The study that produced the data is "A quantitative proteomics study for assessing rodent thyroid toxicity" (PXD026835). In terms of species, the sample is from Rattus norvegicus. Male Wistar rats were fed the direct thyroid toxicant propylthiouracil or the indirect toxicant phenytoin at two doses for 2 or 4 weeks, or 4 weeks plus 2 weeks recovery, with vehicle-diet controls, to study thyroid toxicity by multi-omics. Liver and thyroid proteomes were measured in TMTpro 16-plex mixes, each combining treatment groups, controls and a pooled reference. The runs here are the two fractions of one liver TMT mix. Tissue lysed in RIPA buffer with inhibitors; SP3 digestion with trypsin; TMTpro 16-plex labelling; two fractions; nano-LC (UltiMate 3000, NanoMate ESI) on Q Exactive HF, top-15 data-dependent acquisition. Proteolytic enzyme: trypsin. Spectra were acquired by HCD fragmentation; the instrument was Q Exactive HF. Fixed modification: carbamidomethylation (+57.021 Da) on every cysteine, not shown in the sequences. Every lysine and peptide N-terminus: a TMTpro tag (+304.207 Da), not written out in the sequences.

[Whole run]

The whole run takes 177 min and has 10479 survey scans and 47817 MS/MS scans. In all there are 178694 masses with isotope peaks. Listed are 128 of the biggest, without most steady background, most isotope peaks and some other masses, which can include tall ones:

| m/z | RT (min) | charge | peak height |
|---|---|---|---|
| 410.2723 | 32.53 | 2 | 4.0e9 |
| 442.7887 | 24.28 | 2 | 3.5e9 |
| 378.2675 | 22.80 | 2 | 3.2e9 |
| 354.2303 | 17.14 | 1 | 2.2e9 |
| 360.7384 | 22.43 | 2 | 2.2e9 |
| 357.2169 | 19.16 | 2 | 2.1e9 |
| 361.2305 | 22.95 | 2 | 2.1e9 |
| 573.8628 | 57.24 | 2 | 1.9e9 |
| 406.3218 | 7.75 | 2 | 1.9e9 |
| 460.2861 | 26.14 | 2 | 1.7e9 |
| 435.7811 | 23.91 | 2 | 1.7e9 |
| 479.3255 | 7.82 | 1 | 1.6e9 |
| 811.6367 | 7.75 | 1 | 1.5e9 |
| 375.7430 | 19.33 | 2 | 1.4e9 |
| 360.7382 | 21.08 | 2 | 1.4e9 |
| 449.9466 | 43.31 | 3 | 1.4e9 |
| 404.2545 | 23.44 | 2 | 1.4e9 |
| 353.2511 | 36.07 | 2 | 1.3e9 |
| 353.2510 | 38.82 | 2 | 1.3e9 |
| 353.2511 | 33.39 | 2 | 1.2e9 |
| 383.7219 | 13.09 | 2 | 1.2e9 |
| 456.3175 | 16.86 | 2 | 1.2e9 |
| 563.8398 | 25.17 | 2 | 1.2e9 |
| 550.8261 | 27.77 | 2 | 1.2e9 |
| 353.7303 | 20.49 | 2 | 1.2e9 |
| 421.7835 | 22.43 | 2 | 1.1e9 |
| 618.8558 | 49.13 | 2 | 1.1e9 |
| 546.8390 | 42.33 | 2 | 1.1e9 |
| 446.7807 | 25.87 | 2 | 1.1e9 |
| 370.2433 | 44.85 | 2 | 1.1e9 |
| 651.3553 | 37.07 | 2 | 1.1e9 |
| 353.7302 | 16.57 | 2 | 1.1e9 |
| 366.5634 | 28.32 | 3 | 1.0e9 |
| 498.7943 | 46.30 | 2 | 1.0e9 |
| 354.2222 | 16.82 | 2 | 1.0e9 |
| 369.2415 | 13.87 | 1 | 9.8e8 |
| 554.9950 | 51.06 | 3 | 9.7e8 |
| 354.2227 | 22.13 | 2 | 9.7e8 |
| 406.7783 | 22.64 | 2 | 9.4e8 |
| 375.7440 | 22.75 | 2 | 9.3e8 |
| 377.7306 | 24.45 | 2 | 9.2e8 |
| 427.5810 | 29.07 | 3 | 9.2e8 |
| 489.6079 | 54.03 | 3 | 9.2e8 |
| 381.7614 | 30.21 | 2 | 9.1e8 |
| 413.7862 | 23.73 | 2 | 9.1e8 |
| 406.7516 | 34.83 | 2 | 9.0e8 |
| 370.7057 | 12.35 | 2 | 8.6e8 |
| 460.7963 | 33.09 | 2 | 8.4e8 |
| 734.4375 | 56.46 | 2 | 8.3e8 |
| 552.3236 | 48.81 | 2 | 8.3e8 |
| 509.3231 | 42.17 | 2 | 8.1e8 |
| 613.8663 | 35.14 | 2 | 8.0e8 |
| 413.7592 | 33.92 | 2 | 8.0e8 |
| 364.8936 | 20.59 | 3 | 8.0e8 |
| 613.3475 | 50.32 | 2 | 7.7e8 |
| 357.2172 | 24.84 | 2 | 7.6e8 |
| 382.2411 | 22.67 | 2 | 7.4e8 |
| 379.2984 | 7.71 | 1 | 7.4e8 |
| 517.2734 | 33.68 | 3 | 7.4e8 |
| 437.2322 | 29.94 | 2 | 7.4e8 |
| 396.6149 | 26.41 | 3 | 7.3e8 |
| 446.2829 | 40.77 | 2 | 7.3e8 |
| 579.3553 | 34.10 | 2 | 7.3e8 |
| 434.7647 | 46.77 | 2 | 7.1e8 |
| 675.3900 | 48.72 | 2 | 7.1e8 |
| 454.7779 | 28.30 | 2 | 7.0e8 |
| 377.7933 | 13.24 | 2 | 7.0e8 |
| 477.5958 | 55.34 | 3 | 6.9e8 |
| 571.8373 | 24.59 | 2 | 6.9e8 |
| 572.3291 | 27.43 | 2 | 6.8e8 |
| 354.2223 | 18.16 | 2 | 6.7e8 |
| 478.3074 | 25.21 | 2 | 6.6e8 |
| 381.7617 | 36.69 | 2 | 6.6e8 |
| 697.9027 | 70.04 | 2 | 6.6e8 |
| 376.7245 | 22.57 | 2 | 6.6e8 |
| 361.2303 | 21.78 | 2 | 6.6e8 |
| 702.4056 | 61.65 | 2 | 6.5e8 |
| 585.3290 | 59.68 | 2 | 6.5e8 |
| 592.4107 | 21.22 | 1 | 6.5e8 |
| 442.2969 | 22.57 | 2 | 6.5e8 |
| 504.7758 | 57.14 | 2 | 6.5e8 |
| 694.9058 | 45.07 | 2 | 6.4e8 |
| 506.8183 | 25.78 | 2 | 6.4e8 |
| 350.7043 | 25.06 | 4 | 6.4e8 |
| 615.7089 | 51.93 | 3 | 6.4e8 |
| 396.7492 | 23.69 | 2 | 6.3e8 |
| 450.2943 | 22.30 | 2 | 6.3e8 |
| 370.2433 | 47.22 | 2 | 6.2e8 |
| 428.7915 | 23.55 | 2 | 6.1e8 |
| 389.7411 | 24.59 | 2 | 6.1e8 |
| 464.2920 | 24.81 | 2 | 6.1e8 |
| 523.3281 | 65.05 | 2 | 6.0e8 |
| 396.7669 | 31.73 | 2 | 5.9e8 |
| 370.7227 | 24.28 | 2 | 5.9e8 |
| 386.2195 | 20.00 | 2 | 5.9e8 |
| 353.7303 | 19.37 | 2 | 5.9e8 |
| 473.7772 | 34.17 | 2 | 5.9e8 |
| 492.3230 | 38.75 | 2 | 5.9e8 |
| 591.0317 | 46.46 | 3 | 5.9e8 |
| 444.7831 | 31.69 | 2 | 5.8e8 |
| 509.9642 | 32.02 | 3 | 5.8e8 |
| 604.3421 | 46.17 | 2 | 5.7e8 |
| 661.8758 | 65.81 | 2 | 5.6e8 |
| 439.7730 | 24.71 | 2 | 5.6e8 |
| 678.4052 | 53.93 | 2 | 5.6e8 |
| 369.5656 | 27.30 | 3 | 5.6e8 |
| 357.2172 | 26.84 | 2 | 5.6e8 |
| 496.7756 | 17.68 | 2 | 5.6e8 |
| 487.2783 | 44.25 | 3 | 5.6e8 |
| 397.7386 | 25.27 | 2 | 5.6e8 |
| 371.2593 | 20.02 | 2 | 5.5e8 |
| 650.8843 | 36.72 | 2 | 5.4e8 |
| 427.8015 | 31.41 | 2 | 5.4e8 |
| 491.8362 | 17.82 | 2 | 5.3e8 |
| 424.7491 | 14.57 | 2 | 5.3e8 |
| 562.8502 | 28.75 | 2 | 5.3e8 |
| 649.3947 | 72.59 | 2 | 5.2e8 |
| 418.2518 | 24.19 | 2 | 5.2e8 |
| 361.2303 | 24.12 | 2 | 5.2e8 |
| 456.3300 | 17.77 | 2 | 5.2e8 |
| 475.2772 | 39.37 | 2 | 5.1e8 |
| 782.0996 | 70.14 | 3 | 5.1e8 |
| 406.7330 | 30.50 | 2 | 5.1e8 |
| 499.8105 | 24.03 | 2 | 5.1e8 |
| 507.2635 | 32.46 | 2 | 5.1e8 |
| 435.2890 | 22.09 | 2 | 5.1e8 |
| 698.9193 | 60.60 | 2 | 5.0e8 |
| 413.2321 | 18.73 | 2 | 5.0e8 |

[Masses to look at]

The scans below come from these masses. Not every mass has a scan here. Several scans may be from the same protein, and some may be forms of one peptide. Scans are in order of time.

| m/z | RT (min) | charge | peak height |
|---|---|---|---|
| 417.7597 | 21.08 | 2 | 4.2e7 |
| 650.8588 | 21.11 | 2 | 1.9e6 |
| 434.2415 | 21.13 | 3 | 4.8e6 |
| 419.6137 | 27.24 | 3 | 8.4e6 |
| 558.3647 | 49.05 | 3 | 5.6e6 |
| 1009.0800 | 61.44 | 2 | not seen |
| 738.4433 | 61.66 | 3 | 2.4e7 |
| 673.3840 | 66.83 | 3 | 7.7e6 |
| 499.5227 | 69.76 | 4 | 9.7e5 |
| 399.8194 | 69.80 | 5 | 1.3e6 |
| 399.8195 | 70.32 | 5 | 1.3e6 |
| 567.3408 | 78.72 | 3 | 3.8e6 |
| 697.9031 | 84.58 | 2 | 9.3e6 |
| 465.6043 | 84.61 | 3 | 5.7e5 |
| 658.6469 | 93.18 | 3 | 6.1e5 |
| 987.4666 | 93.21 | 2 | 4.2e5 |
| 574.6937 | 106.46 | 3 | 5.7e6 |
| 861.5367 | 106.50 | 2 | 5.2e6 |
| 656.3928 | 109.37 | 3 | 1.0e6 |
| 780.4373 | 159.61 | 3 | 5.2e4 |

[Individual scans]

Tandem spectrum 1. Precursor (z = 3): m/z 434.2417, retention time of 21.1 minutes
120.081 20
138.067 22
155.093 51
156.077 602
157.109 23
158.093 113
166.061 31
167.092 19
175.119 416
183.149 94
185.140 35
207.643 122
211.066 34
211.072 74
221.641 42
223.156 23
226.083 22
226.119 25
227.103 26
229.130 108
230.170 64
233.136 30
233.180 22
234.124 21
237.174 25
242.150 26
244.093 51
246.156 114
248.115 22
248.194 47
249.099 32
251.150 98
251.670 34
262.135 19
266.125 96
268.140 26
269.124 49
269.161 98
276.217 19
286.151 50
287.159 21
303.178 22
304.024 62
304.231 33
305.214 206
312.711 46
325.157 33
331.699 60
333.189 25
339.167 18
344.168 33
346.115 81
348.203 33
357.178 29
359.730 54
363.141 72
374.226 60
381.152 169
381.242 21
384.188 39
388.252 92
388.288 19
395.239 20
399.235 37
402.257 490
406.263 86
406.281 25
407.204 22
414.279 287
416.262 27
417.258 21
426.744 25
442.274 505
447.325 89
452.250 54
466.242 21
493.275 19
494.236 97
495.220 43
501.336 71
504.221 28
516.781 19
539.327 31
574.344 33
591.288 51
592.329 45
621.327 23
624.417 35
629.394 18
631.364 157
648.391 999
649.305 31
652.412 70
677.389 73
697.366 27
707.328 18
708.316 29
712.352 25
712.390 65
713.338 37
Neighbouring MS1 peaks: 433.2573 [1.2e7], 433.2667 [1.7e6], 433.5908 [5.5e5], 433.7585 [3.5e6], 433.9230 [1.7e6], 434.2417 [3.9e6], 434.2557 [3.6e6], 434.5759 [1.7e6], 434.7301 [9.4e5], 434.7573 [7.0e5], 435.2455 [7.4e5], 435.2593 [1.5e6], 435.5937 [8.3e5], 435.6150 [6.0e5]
Matches:
* HPLHQDLH - 0.99
Ion assignments: {"138.067": "y1-H2O", "156.077": "y1", "221.641": "b1++", "248.115": "y4-NH3++", "251.150": "y2-H2O", "269.161": "y2", "305.214": "whole tag", "325.157": "y5++", "348.203": "internal PLH", "357.178": "internal QDL", "381.152": "internal HQD", "384.188": "y3", "395.239": "b4++", "414.279": "a1", "442.274": "b1", "494.236": "y4-H2O", "495.220": "y4-NH3", "516.781": "b6++", "539.327": "b2", "591.288": "internal PLHQD", "624.417": "a3", "649.305": "y5", "652.412": "b3"}

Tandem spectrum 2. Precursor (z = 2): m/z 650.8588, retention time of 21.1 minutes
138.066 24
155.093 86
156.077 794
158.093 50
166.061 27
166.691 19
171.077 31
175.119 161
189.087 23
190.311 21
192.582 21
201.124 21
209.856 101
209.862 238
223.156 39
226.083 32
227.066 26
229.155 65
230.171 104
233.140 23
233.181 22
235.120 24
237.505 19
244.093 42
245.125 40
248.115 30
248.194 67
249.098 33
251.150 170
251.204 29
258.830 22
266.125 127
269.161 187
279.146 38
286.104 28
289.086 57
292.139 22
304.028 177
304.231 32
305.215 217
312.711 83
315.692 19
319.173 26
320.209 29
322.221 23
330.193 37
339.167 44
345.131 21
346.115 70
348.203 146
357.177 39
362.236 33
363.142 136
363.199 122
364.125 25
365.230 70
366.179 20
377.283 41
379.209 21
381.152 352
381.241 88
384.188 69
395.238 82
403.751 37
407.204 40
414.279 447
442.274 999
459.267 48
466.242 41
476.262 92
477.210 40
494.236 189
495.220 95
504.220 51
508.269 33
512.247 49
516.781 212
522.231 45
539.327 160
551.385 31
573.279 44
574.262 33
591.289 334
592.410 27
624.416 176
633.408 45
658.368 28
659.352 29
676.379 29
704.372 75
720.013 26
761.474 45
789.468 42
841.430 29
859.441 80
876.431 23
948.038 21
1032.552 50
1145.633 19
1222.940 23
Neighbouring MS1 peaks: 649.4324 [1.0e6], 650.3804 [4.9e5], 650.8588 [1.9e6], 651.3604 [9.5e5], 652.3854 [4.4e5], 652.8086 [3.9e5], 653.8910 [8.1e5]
The same neutral mass as scan 1, at another charge and at about the same time. The peaks in common include scan 1's b1, b2, b4++, b6++, y1, y2 and y3.
Matches:
* HPLHQDLH - 0.98
Ion assignments: {"138.066": "y1-H2O", "156.077": "y1", "244.093": "internal QD", "248.115": "y4-NH3++", "251.150": "y2-H2O", "266.125": "internal HQ", "269.161": "y2", "305.215": "whole tag", "348.203": "internal PLH", "357.177": "internal QDL", "366.179": "y3-H2O", "379.209": "internal LHQ", "381.152": "internal HQD", "384.188": "y3", "395.238": "b4++", "414.279": "a1", "442.274": "b1", "459.267": "b5++", "476.262": "internal PLHQ", "494.236": "y4-H2O", "495.220": "y4-NH3", "508.269": "b6-NH3++", "512.247": "y4", "516.781": "b6++", "539.327": "b2", "591.289": "internal PLHQD", "624.416": "a3", "704.372": "internal PLHQDL", "761.474": "a4", "789.468": "b4", "841.430": "y7-H2O", "859.441": "y7", "1032.552": "b6", "1145.633": "b7"}

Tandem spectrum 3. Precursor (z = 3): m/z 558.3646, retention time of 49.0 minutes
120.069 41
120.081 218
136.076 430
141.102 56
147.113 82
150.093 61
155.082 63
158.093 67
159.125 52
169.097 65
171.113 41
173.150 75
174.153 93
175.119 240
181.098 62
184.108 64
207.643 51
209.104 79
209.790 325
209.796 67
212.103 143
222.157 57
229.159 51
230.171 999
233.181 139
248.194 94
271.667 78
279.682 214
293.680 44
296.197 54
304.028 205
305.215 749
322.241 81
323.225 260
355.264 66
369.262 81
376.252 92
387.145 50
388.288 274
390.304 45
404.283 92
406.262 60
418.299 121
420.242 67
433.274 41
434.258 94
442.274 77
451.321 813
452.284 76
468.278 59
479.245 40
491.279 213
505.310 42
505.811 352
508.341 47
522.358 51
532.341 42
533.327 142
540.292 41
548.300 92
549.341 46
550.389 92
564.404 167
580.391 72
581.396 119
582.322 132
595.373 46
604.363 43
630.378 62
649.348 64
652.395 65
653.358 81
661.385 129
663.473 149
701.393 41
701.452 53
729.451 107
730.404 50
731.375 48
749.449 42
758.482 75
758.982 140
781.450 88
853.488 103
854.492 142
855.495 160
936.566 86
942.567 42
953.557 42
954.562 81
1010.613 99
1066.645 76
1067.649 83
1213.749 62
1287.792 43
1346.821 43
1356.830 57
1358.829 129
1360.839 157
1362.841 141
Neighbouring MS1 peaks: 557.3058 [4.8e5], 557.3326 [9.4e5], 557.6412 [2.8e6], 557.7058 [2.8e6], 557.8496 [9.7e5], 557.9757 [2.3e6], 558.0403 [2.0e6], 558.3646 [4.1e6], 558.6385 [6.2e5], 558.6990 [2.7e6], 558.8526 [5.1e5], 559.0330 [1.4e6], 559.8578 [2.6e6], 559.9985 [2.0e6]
Matches:
* KGTDVLK - 0.85
* something else - 0.15
Ion assignments: {"305.215": "whole tag", "369.262": "b1++", "451.321": "y1", "505.811": "b4++", "564.404": "y2", "663.473": "y3", "936.566": "y6", "1010.613": "b4"}
Probable co-eluting peptide: ADIGCTPGSGK [z=3] - b2 491.279, y2 508.341, y3 595.373, b3 604.363, y4 652.395, b4 661.385, y5 749.449

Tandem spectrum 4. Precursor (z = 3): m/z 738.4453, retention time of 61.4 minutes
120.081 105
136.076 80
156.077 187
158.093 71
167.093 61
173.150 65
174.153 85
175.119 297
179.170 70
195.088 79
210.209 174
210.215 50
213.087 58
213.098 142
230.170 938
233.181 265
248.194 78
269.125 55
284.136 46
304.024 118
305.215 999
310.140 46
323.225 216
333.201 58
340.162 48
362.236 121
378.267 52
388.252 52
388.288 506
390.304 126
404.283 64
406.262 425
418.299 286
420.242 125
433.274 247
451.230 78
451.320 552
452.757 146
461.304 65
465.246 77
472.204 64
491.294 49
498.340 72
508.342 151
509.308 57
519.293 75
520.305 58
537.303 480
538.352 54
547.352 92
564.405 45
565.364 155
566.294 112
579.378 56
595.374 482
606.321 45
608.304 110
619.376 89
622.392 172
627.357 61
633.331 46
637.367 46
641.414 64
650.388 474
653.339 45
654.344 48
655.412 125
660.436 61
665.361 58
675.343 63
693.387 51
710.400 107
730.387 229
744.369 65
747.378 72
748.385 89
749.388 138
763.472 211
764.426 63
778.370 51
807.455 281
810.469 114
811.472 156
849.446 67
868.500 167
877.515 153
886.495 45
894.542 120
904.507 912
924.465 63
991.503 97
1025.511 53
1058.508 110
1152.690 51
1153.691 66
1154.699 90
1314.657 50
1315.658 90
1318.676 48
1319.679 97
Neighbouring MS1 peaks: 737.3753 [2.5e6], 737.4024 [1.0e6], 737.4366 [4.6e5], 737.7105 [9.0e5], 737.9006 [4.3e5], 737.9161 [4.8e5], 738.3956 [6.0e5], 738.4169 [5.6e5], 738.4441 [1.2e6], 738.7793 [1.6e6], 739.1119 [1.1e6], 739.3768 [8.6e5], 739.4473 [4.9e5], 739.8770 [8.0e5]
Matches:
* TMLINKPPDSGK - 0.99
Ion assignments: {"305.215": "whole tag", "310.140": "internal PPD", "378.267": "a1", "406.262": "b1", "451.320": "y1", "452.757": "y6++", "508.342": "y2", "509.308": "a2", "519.293": "b2-H2O", "537.303": "b2", "595.374": "y3", "622.392": "a3", "650.388": "b3", "655.412": "b6++", "660.436": "internal INK", "710.400": "y4", "763.472": "b4", "807.455": "y5", "877.515": "b5", "886.495": "y6-H2O", "904.507": "y6"}

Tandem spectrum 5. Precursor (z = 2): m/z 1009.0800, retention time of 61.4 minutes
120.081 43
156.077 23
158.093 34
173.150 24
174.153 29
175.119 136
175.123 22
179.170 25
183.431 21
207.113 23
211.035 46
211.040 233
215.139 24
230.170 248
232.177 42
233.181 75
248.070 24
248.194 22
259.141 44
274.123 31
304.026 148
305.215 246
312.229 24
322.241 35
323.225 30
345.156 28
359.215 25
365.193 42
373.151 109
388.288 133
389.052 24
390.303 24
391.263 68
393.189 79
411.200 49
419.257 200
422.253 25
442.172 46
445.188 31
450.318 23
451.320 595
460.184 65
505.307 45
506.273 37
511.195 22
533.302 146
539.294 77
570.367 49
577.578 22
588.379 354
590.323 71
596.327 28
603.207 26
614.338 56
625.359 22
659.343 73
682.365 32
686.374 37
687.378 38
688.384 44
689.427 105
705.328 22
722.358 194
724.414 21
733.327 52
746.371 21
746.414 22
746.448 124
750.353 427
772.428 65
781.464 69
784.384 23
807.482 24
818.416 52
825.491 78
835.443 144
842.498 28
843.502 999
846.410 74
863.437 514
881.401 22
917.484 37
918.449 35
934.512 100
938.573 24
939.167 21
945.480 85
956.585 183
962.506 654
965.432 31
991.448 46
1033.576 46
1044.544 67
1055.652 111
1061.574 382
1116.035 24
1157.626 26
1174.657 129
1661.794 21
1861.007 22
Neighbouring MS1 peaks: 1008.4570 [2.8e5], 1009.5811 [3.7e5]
Matches:
* NNGCLVVLPGTHK - 0.99
Ion assignments: {"274.123": "internal CL", "305.215": "whole tag", "312.229": "internal LVV", "391.263": "a1", "393.189": "internal PGTH", "419.257": "b1", "445.188": "internal NGCL", "451.320": "y1", "505.307": "a2", "533.302": "b2", "570.367": "y2-H2O", "588.379": "y2", "590.323": "b3", "689.427": "y3", "722.358": "a4", "733.327": "b4-NH3", "746.448": "y4", "750.353": "b4", "825.491": "y5-H2O", "835.443": "a5", "843.502": "y5", "846.410": "b5-NH3", "863.437": "b5", "934.512": "a6", "938.573": "y6-H2O", "945.480": "b6-NH3", "956.585": "y6", "962.506": "b6", "1033.576": "a7", "1044.544": "b7-NH3", "1055.652": "y7", "1061.574": "b7", "1157.626": "b8-NH3", "1174.657": "b8"}

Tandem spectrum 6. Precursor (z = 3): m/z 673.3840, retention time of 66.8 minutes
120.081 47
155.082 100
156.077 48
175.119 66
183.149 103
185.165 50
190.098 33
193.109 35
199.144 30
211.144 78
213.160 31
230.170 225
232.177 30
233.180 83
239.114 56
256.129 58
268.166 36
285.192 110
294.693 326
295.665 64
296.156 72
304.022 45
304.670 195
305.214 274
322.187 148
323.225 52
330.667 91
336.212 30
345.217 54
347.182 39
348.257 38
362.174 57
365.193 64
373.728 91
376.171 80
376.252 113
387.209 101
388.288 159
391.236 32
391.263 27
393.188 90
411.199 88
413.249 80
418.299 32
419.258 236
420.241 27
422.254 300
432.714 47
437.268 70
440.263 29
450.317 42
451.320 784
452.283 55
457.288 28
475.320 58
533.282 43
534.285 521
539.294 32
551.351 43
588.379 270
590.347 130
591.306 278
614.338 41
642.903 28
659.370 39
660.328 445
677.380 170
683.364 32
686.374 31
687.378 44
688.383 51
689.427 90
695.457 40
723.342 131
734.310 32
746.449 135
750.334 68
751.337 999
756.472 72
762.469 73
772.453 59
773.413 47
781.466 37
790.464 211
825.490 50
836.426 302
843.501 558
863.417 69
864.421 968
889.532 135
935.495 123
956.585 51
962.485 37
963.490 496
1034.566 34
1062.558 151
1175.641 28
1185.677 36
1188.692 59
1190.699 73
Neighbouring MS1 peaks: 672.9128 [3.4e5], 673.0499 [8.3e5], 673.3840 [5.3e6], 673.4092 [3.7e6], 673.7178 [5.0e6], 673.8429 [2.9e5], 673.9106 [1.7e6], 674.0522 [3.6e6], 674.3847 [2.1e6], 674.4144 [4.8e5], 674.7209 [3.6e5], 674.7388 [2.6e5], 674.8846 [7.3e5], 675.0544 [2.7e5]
Compared with scan 5, this peptide measures about 0.98 Da heavier. The peaks in common include scan 5's b1, y1, y2, y3, y4, y5 and y6. Shifted by that mass: scan 5's b2 to 534.285, b3 to 591.306, b4 to 751.337, b5 to 864.421, b6 to 963.490.
Matches:
* NN[+0.9840]GCLVVLPGTHK - 0.95
Ion assignments: {"155.082": "internal PG", "183.149": "internal LP-CO", "185.165": "internal LV-CO", "199.144": "internal VV", "211.144": "internal LP", "213.160": "internal LV", "239.114": "internal TH", "256.129": "internal PGT", "268.166": "internal LPG", "294.693": "y2++", "305.214": "whole tag", "336.212": "y3-H2O++", "345.217": "y3++", "373.728": "y4++", "391.263": "a1", "393.188": "internal PGTH", "413.249": "y5-H2O++", "419.258": "b1", "422.254": "y5++", "451.320": "y1", "534.285": "b2", "588.379": "y2", "591.306": "b3", "689.427": "y3", "723.342": "a4", "734.310": "b4-NH3", "746.449": "y4", "751.337": "b4", "825.490": "y5-H2O", "836.426": "a5", "843.501": "y5", "864.421": "b5", "935.495": "a6", "956.585": "y6", "963.490": "b6", "1034.566": "a7", "1062.558": "b7", "1175.641": "b8"}

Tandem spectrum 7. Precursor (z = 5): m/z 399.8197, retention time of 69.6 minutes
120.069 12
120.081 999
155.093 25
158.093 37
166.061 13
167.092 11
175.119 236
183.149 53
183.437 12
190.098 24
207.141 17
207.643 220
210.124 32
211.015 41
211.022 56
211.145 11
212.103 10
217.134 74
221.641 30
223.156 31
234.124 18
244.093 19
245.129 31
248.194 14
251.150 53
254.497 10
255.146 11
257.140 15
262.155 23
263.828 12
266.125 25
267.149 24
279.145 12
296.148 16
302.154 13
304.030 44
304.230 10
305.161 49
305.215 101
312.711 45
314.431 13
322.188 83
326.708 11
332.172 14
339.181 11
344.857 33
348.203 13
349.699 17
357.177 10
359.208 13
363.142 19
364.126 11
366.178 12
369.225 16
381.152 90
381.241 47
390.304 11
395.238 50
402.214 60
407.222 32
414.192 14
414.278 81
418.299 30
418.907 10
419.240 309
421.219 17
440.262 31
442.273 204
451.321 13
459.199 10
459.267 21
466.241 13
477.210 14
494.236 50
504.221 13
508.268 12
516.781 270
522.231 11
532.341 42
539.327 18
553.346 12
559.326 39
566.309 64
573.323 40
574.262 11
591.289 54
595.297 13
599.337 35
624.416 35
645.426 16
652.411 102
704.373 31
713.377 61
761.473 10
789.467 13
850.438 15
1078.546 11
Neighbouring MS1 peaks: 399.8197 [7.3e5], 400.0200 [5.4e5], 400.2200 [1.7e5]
Relative to scan 1, the neutral mass is about 694.36 Da heavier. The peaks in common include scan 1's b1, b1++, b2, b3, b4++ and b6++. Shifted by that mass: that scan's y1 to 850.438 (y6 here), y3 to 1078.546 (y8 here).
Matches:
* HPLHQDLHFFPFR - 0.99
Ion assignments: {"120.081": "immonium F", "158.093": "y1-NH3", "175.119": "y1", "183.149": "internal PL-CO", "210.124": "y3++", "211.145": "internal PL", "217.134": "internal FP-CO", "221.641": "b1++", "223.156": "internal LH-CO", "244.093": "internal QD", "245.129": "internal FP", "251.150": "internal LH", "263.828": "b4+++", "266.125": "internal HQ", "305.161": "y2-NH3", "305.215": "whole tag", "322.188": "y2", "326.708": "b3++", "344.857": "b6+++", "348.203": "internal PLH", "357.177": "internal QDL", "366.178": "internal DLH", "381.152": "internal HQD", "395.238": "b4++", "402.214": "y3-NH3", "414.278": "a1", "419.240": "y3", "442.273": "b1", "459.267": "b5++", "494.236": "internal LHQD", "508.268": "b6-NH3++", "516.781": "b6++", "539.327": "b2", "566.309": "y4", "573.323": "b7++", "591.289": "internal PLHQD", "595.297": "y9-NH3++", "624.416": "a3", "652.411": "b3", "704.373": "internal PLHQDL", "713.377": "y5", "761.473": "a4", "789.467": "b4", "850.438": "y6", "1078.546": "y8"}

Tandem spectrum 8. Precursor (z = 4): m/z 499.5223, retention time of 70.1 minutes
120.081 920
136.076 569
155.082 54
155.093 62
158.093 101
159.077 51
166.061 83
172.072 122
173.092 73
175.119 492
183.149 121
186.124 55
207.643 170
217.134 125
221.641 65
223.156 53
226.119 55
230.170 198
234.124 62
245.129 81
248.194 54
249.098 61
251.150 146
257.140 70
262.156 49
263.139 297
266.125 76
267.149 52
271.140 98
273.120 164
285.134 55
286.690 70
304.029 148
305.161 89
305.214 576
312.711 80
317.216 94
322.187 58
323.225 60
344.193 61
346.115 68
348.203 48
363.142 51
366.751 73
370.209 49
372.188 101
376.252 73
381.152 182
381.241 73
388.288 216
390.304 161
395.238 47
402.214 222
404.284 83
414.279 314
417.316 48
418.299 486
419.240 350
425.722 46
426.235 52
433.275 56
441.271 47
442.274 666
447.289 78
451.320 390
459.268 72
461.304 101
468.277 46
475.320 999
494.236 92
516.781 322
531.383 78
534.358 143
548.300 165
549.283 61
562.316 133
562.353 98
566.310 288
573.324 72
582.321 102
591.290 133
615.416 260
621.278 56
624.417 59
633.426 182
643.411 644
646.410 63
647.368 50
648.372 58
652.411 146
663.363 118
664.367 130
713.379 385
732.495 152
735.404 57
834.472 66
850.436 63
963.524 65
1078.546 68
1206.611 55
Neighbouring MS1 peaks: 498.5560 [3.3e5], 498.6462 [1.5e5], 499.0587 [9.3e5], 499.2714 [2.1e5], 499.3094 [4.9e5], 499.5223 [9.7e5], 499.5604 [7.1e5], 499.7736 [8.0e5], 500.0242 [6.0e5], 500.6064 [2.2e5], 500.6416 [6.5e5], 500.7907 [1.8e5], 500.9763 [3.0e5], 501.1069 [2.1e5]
The same neutral mass as scan 7, in a different charge state and at about the same time. Shared peaks include scan 7's b7++, y1, y2, y3, y4, y5, y6 and y8.
Matches:
* HPLHQDLHFFPFR - 0.99
Ion assignments: {"120.081": "immonium F", "158.093": "y1-NH3", "175.119": "y1", "221.641": "b1++", "305.161": "y2-NH3", "305.214": "whole tag", "322.187": "y2", "348.203": "internal PLH", "381.152": "internal HQD", "395.238": "b4++", "402.214": "y3-NH3", "414.279": "a1", "419.240": "y3", "425.722": "y6++", "442.274": "b1", "459.268": "b5++", "494.236": "internal LHQD", "516.781": "b6++", "548.300": "y4-H2O", "549.283": "y4-NH3", "566.310": "y4", "573.324": "b7++", "591.290": "internal PLHQD", "624.417": "a3", "652.411": "b3", "713.379": "y5", "850.436": "y6", "963.524": "y7", "1078.546": "y8", "1206.611": "y9"}

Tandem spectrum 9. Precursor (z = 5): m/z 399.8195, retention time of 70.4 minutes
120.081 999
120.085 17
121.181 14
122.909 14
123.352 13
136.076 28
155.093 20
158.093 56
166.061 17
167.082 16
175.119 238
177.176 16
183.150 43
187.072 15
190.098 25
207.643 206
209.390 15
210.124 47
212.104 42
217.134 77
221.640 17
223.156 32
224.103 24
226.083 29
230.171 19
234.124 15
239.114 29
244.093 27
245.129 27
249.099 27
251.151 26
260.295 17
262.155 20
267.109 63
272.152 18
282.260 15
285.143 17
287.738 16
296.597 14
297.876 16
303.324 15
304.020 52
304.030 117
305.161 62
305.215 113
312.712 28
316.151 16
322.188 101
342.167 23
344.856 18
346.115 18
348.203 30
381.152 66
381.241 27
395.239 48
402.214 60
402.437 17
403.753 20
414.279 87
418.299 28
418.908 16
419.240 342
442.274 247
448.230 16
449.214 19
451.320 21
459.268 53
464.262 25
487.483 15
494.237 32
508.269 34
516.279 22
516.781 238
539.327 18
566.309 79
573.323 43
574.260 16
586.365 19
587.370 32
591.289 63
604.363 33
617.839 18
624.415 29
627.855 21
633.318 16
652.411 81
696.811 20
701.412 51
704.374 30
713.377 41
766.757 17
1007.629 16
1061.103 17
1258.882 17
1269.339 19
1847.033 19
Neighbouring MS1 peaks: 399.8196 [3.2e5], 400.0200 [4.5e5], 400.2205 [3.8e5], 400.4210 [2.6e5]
Same precursor as scan 7. Recurring here: scan 7's b6+++, b7++, y1, y2, y3, y3++, y4 and y5.
Matches:
* HPLHQDLHFFPFR - 0.99
Ion assignments: {"120.081": "immonium F", "158.093": "y1-NH3", "175.119": "y1", "210.124": "y3++", "217.134": "internal FP-CO", "221.640": "b1++", "223.156": "internal LH-CO", "244.093": "internal QD", "245.129": "internal FP", "251.151": "internal LH", "305.161": "y2-NH3", "305.215": "whole tag", "322.188": "y2", "344.856": "b6+++", "348.203": "internal PLH", "381.152": "internal HQD", "395.239": "b4++", "402.214": "y3-NH3", "414.279": "a1", "419.240": "y3", "442.274": "b1", "459.268": "b5++", "494.237": "internal LHQD", "508.269": "b6-NH3++", "516.781": "b6++", "539.327": "b2", "566.309": "y4", "573.323": "b7++", "591.289": "internal PLHQD", "624.415": "a3", "652.411": "b3", "704.374": "internal PLHQDL", "713.377": "y5"}

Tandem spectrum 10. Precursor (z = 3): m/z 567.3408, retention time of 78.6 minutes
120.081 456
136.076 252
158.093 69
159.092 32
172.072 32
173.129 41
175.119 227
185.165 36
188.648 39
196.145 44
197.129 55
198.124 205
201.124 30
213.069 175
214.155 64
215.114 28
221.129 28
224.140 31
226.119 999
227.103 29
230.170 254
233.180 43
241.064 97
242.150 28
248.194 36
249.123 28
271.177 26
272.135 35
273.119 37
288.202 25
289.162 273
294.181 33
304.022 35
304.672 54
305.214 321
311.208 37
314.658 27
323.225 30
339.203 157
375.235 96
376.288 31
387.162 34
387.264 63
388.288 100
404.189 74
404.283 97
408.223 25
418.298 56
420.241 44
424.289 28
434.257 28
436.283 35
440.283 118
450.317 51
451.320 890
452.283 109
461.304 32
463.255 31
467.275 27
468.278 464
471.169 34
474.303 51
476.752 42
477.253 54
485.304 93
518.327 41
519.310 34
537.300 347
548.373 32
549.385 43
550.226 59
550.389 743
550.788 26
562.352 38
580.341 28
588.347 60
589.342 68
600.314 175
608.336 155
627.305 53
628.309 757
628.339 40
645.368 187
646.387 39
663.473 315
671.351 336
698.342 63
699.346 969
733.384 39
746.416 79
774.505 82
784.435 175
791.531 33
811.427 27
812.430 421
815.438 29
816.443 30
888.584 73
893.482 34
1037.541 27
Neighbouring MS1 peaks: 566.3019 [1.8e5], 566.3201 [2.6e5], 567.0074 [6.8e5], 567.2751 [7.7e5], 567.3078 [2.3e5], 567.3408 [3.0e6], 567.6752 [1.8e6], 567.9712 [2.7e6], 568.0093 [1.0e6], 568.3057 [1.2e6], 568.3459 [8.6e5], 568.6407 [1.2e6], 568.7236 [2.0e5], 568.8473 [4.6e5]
Matches:
* YCALPQIVK - 0.99
Ion assignments: {"136.076": "immonium Y", "198.124": "internal PQ-CO", "214.155": "internal QI-CO", "226.119": "internal PQ", "242.150": "internal QI", "305.214": "whole tag", "339.203": "internal LPQ", "436.283": "y5-NH3++", "440.283": "a1", "451.320": "y1", "468.278": "b1", "550.389": "y2", "600.314": "a2", "628.309": "b2", "663.473": "y3", "671.351": "a3", "699.346": "b3", "774.505": "y4-NH3", "784.435": "a4", "791.531": "y4", "812.430": "b4", "888.584": "y5", "1037.541": "b6"}

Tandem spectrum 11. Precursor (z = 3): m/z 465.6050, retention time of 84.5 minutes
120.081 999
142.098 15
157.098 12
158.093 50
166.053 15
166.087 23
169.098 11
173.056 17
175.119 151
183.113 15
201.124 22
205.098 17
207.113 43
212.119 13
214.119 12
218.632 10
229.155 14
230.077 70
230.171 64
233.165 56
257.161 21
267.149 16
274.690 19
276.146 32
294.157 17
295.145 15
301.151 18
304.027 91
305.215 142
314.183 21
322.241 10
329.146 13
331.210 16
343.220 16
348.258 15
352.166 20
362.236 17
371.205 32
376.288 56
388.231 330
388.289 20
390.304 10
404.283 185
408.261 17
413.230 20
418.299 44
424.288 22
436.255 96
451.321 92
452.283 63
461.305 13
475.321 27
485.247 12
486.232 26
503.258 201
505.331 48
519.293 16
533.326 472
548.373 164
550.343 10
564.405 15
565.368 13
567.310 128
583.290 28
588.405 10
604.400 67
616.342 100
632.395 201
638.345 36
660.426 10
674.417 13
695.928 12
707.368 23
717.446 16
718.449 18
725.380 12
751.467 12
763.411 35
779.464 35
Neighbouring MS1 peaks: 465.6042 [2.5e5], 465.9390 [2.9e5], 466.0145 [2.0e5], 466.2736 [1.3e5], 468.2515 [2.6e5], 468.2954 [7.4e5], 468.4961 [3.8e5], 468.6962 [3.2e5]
Matches:
* VEVFLDGGVR - 0.99
Ion assignments: {"120.081": "immonium F", "157.098": "internal GV", "158.093": "y1-NH3", "173.056": "internal DG", "175.119": "y1", "214.119": "internal GGV", "230.077": "internal DGG", "257.161": "y2-NH3", "305.215": "whole tag", "314.183": "y3-NH3", "329.146": "internal DGGV", "331.210": "y3", "371.205": "y4-NH3", "376.288": "a1", "388.231": "y4", "404.283": "b1", "485.247": "y5-H2O", "486.232": "y5-NH3", "503.258": "y5", "505.331": "a2", "533.326": "b2", "604.400": "a3", "616.342": "y6", "632.395": "b3", "751.467": "a4", "763.411": "y7", "779.464": "b4"}

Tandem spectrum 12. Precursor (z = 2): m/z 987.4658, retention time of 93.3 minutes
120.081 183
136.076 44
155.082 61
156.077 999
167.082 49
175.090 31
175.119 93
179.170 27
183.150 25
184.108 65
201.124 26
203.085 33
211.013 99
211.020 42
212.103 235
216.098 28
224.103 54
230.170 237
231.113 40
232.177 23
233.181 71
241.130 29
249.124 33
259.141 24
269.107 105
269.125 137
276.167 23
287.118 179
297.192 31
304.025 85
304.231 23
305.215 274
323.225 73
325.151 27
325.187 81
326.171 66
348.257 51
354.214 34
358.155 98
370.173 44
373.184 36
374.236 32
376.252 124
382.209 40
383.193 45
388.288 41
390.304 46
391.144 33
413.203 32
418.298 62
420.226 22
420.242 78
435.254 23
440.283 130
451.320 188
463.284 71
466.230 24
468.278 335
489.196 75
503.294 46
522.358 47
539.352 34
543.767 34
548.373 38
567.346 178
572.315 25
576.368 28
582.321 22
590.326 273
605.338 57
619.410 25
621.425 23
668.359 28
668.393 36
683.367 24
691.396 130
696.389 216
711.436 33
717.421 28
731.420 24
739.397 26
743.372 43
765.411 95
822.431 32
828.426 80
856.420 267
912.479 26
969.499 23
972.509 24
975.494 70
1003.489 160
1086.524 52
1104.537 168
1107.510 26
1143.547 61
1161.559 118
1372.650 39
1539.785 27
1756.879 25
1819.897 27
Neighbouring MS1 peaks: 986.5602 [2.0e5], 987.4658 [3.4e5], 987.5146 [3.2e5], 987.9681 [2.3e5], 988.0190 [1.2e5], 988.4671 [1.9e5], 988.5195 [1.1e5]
Matches:
* YVECFTGPNIMAMH - 0.99
Ion assignments: {"120.081": "immonium F", "136.076": "immonium Y", "155.082": "internal GP", "156.077": "y1", "175.090": "internal MA-CO", "184.108": "internal PN-CO", "203.085": "internal MA", "212.103": "internal PN", "231.113": "internal FT-H2O", "249.124": "internal FT", "269.107": "y2-H2O", "269.125": "internal GPN", "287.118": "y2", "305.215": "whole tag", "325.187": "internal PNI", "358.155": "y3", "370.173": "internal TGPN", "382.209": "internal GPNI", "440.283": "a1", "468.278": "b1", "489.196": "y4", "539.352": "a2", "567.346": "b2", "668.393": "a3", "696.389": "b3", "828.426": "a4", "856.420": "b4", "975.494": "a5", "1003.489": "b5", "1086.524": "b6-H2O", "1104.537": "b6", "1143.547": "b7-H2O", "1161.559": "b7", "1372.650": "b9"}

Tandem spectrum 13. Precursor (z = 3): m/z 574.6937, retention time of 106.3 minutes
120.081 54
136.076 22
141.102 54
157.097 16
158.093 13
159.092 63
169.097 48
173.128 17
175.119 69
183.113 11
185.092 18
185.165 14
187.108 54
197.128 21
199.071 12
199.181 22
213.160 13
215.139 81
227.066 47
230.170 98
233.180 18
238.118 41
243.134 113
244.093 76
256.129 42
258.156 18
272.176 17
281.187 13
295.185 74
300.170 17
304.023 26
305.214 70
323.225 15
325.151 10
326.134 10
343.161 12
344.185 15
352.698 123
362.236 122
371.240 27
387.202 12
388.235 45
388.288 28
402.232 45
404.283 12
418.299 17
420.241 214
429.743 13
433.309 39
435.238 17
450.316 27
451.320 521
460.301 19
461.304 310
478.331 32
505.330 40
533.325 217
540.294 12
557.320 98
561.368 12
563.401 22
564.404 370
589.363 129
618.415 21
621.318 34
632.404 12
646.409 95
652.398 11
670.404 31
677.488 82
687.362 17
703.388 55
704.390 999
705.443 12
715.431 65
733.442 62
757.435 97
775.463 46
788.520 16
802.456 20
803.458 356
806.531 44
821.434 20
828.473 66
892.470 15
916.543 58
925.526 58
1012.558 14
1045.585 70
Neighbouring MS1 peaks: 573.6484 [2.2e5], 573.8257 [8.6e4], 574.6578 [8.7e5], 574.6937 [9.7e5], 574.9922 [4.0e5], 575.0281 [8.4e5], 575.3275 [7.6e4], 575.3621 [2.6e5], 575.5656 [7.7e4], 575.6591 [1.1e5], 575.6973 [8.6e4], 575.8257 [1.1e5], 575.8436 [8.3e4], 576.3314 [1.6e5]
Matches:
* GVQDVLEILK - 0.99
Ion assignments: {"185.165": "internal VL-CO", "213.160": "internal VL", "215.139": "internal LE-CO", "243.134": "internal LE", "244.093": "internal QD", "305.214": "whole tag", "343.161": "internal VQD", "362.236": "b1", "433.309": "a2", "451.320": "y1", "461.304": "b2", "561.368": "a3", "564.404": "y2", "589.363": "b3", "677.488": "y3", "687.362": "b4-NH3", "704.390": "b4", "775.463": "a5", "788.520": "y4-H2O", "803.458": "b5", "806.531": "y4", "916.543": "b6", "1045.585": "b7"}
Probable co-eluting peptide: DLLSPASIWLM[+15.9949]R [z=3] - y1 175.119, y3 435.238, b2 533.325, y4 621.318, b3 646.409, b4 733.442, y6 821.434, y7 892.470

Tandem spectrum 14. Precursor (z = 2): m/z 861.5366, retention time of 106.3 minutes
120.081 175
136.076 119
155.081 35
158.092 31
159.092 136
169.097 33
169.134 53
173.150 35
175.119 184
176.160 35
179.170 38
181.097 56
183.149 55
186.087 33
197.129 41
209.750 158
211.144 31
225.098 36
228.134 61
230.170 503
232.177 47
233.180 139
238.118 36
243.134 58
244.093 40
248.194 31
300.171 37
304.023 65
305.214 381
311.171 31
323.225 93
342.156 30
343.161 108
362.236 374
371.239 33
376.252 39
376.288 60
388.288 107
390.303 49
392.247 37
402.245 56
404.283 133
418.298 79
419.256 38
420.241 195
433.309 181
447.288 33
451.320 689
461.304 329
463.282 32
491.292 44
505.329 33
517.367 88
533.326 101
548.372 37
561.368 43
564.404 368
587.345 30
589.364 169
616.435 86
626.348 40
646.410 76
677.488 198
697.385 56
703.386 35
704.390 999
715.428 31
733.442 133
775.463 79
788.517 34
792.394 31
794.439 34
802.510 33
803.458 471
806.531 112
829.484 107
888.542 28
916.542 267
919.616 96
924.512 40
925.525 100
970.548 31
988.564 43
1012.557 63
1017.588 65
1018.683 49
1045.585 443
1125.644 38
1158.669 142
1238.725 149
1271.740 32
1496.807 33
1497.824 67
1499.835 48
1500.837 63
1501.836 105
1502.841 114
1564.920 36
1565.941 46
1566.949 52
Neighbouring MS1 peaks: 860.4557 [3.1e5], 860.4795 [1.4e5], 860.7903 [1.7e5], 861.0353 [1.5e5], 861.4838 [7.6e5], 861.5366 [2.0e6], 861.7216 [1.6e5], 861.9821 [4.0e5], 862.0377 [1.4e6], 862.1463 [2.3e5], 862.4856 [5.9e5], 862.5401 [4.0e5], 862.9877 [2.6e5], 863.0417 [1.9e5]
The same neutral mass as scan 13, at another charge and at about the same time. Shared peaks include scan 13's b4, b5, b6, b7, y1, y2, y3 and y4.
Matches:
* GVQDVLEILK - 0.99
Ion assignments: {"228.134": "internal VQ", "243.134": "internal LE", "244.093": "internal QD", "305.214": "whole tag", "343.161": "internal VQD", "362.236": "b1", "433.309": "a2", "451.320": "y1", "461.304": "b2", "561.368": "a3", "564.404": "y2", "589.364": "b3", "677.488": "y3", "704.390": "b4", "775.463": "a5", "788.517": "y4-H2O", "803.458": "b5", "806.531": "y4", "888.542": "a6", "916.542": "b6", "919.616": "y5", "1017.588": "a7", "1018.683": "y6", "1045.585": "b7", "1158.669": "b8"}

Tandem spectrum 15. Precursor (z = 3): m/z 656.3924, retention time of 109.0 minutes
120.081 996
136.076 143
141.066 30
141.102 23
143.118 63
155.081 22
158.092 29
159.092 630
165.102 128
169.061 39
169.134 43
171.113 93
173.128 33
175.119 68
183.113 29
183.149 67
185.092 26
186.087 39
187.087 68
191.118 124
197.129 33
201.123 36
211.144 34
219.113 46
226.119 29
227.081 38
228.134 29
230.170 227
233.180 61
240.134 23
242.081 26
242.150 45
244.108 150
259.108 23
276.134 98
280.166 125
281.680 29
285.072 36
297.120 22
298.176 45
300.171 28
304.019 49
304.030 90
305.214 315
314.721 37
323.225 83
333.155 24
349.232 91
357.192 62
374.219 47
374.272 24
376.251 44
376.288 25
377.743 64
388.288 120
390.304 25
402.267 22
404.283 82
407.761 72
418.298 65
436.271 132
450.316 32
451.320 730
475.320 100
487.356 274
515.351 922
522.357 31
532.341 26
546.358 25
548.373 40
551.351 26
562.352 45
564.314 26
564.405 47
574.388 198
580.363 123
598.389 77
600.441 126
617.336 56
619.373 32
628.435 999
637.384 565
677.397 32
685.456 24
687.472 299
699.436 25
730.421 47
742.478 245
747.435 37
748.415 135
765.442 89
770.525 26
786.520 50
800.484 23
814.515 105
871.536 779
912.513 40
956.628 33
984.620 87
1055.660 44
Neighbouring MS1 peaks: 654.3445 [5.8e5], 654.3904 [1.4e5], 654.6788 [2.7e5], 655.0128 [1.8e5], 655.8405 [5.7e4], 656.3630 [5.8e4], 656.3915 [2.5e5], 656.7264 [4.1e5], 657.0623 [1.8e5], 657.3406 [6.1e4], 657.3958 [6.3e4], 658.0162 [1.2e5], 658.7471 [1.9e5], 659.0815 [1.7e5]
Matches:
* PIIWGLAFQGEK - 0.99
Ion assignments: {"120.081": "immonium F", "143.118": "internal GL-CO", "158.092": "internal QG-CO", "159.092": "immonium W", "171.113": "internal GL", "186.087": "internal QG", "191.118": "internal AF-CO", "219.113": "internal AF", "242.150": "internal GLA", "244.108": "internal WG", "276.134": "internal FQ", "281.680": "y2-H2O++", "300.171": "internal IW", "305.214": "whole tag", "333.155": "internal FQG", "357.192": "internal IWG", "374.219": "y4-H2O++", "374.272": "a1", "402.267": "b1", "451.320": "y1", "487.356": "a2", "515.351": "b2", "562.352": "y2-H2O", "580.363": "y2", "600.441": "a3", "619.373": "y3-H2O", "628.435": "b3", "637.384": "y3", "747.435": "y4-H2O", "748.415": "y4-NH3", "765.442": "y4", "786.520": "a4", "814.515": "b4", "871.536": "b5", "912.513": "y5", "956.628": "a6", "984.620": "b6", "1055.660": "b7"}

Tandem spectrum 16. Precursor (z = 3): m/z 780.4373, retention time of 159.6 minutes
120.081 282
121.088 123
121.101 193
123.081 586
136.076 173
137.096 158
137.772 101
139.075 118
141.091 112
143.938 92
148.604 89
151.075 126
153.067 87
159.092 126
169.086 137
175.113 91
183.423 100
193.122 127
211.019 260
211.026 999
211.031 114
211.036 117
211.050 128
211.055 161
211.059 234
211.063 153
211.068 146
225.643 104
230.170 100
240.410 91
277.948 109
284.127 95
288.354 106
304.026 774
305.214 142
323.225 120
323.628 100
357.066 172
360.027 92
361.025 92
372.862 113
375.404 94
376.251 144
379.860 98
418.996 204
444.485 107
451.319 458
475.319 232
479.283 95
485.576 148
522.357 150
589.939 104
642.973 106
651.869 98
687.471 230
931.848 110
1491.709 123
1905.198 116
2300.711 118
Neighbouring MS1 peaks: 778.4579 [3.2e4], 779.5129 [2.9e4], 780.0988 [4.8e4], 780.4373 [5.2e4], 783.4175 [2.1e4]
Matches: unassigned

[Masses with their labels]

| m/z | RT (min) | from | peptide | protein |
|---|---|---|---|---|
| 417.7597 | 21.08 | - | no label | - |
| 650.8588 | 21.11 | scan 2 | HPLHQDLH | Phyh |
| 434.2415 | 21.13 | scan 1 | HPLHQDLH | Phyh |
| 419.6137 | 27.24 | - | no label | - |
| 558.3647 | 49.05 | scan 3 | KGTDVLK | Hao1 |
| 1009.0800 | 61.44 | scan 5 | NNGCLVVLPGTHK | Phyh |
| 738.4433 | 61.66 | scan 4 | TMLINKPPDSGK | Phyh |
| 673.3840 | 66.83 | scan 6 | NN[+0.9840]GCLVVLPGTHK | Phyh |
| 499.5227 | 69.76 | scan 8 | HPLHQDLHFFPFR | Phyh |
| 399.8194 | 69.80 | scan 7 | HPLHQDLHFFPFR | Phyh |
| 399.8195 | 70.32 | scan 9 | HPLHQDLHFFPFR | Phyh |
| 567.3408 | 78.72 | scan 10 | YCALPQIVK | Phyh |
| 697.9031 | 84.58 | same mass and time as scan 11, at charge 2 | VEVFLDGGVR | Hao1 |
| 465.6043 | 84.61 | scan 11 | VEVFLDGGVR | Hao1 |
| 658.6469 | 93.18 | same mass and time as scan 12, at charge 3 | YVECFTGPNIMAMH | Phyh |
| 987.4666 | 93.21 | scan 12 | YVECFTGPNIMAMH | Phyh |
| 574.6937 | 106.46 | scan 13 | GVQDVLEILK | Hao1 |
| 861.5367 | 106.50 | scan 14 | GVQDVLEILK | Hao1 |
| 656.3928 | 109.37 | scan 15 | PIIWGLAFQGEK | Hao1 |
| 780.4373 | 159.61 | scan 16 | no label | - |

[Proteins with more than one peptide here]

- Scans 1, 2, 4, 5, 6, 7, 8, 9, 10 and 12: 6 peptides of Phytanoyl-CoA dioxygenase, peroxisomal (Phyh, P57093). These scans cover residues 133-167, 172-184 and 202-214 of its 338 residues.
- Scans 3, 11, 13, 14 and 15: 4 peptides of 2-Hydroxyacid oxidase 1 (Hao1, B0BNF9). These scans cover residues 286-302 and 316-337 of its 370 residues.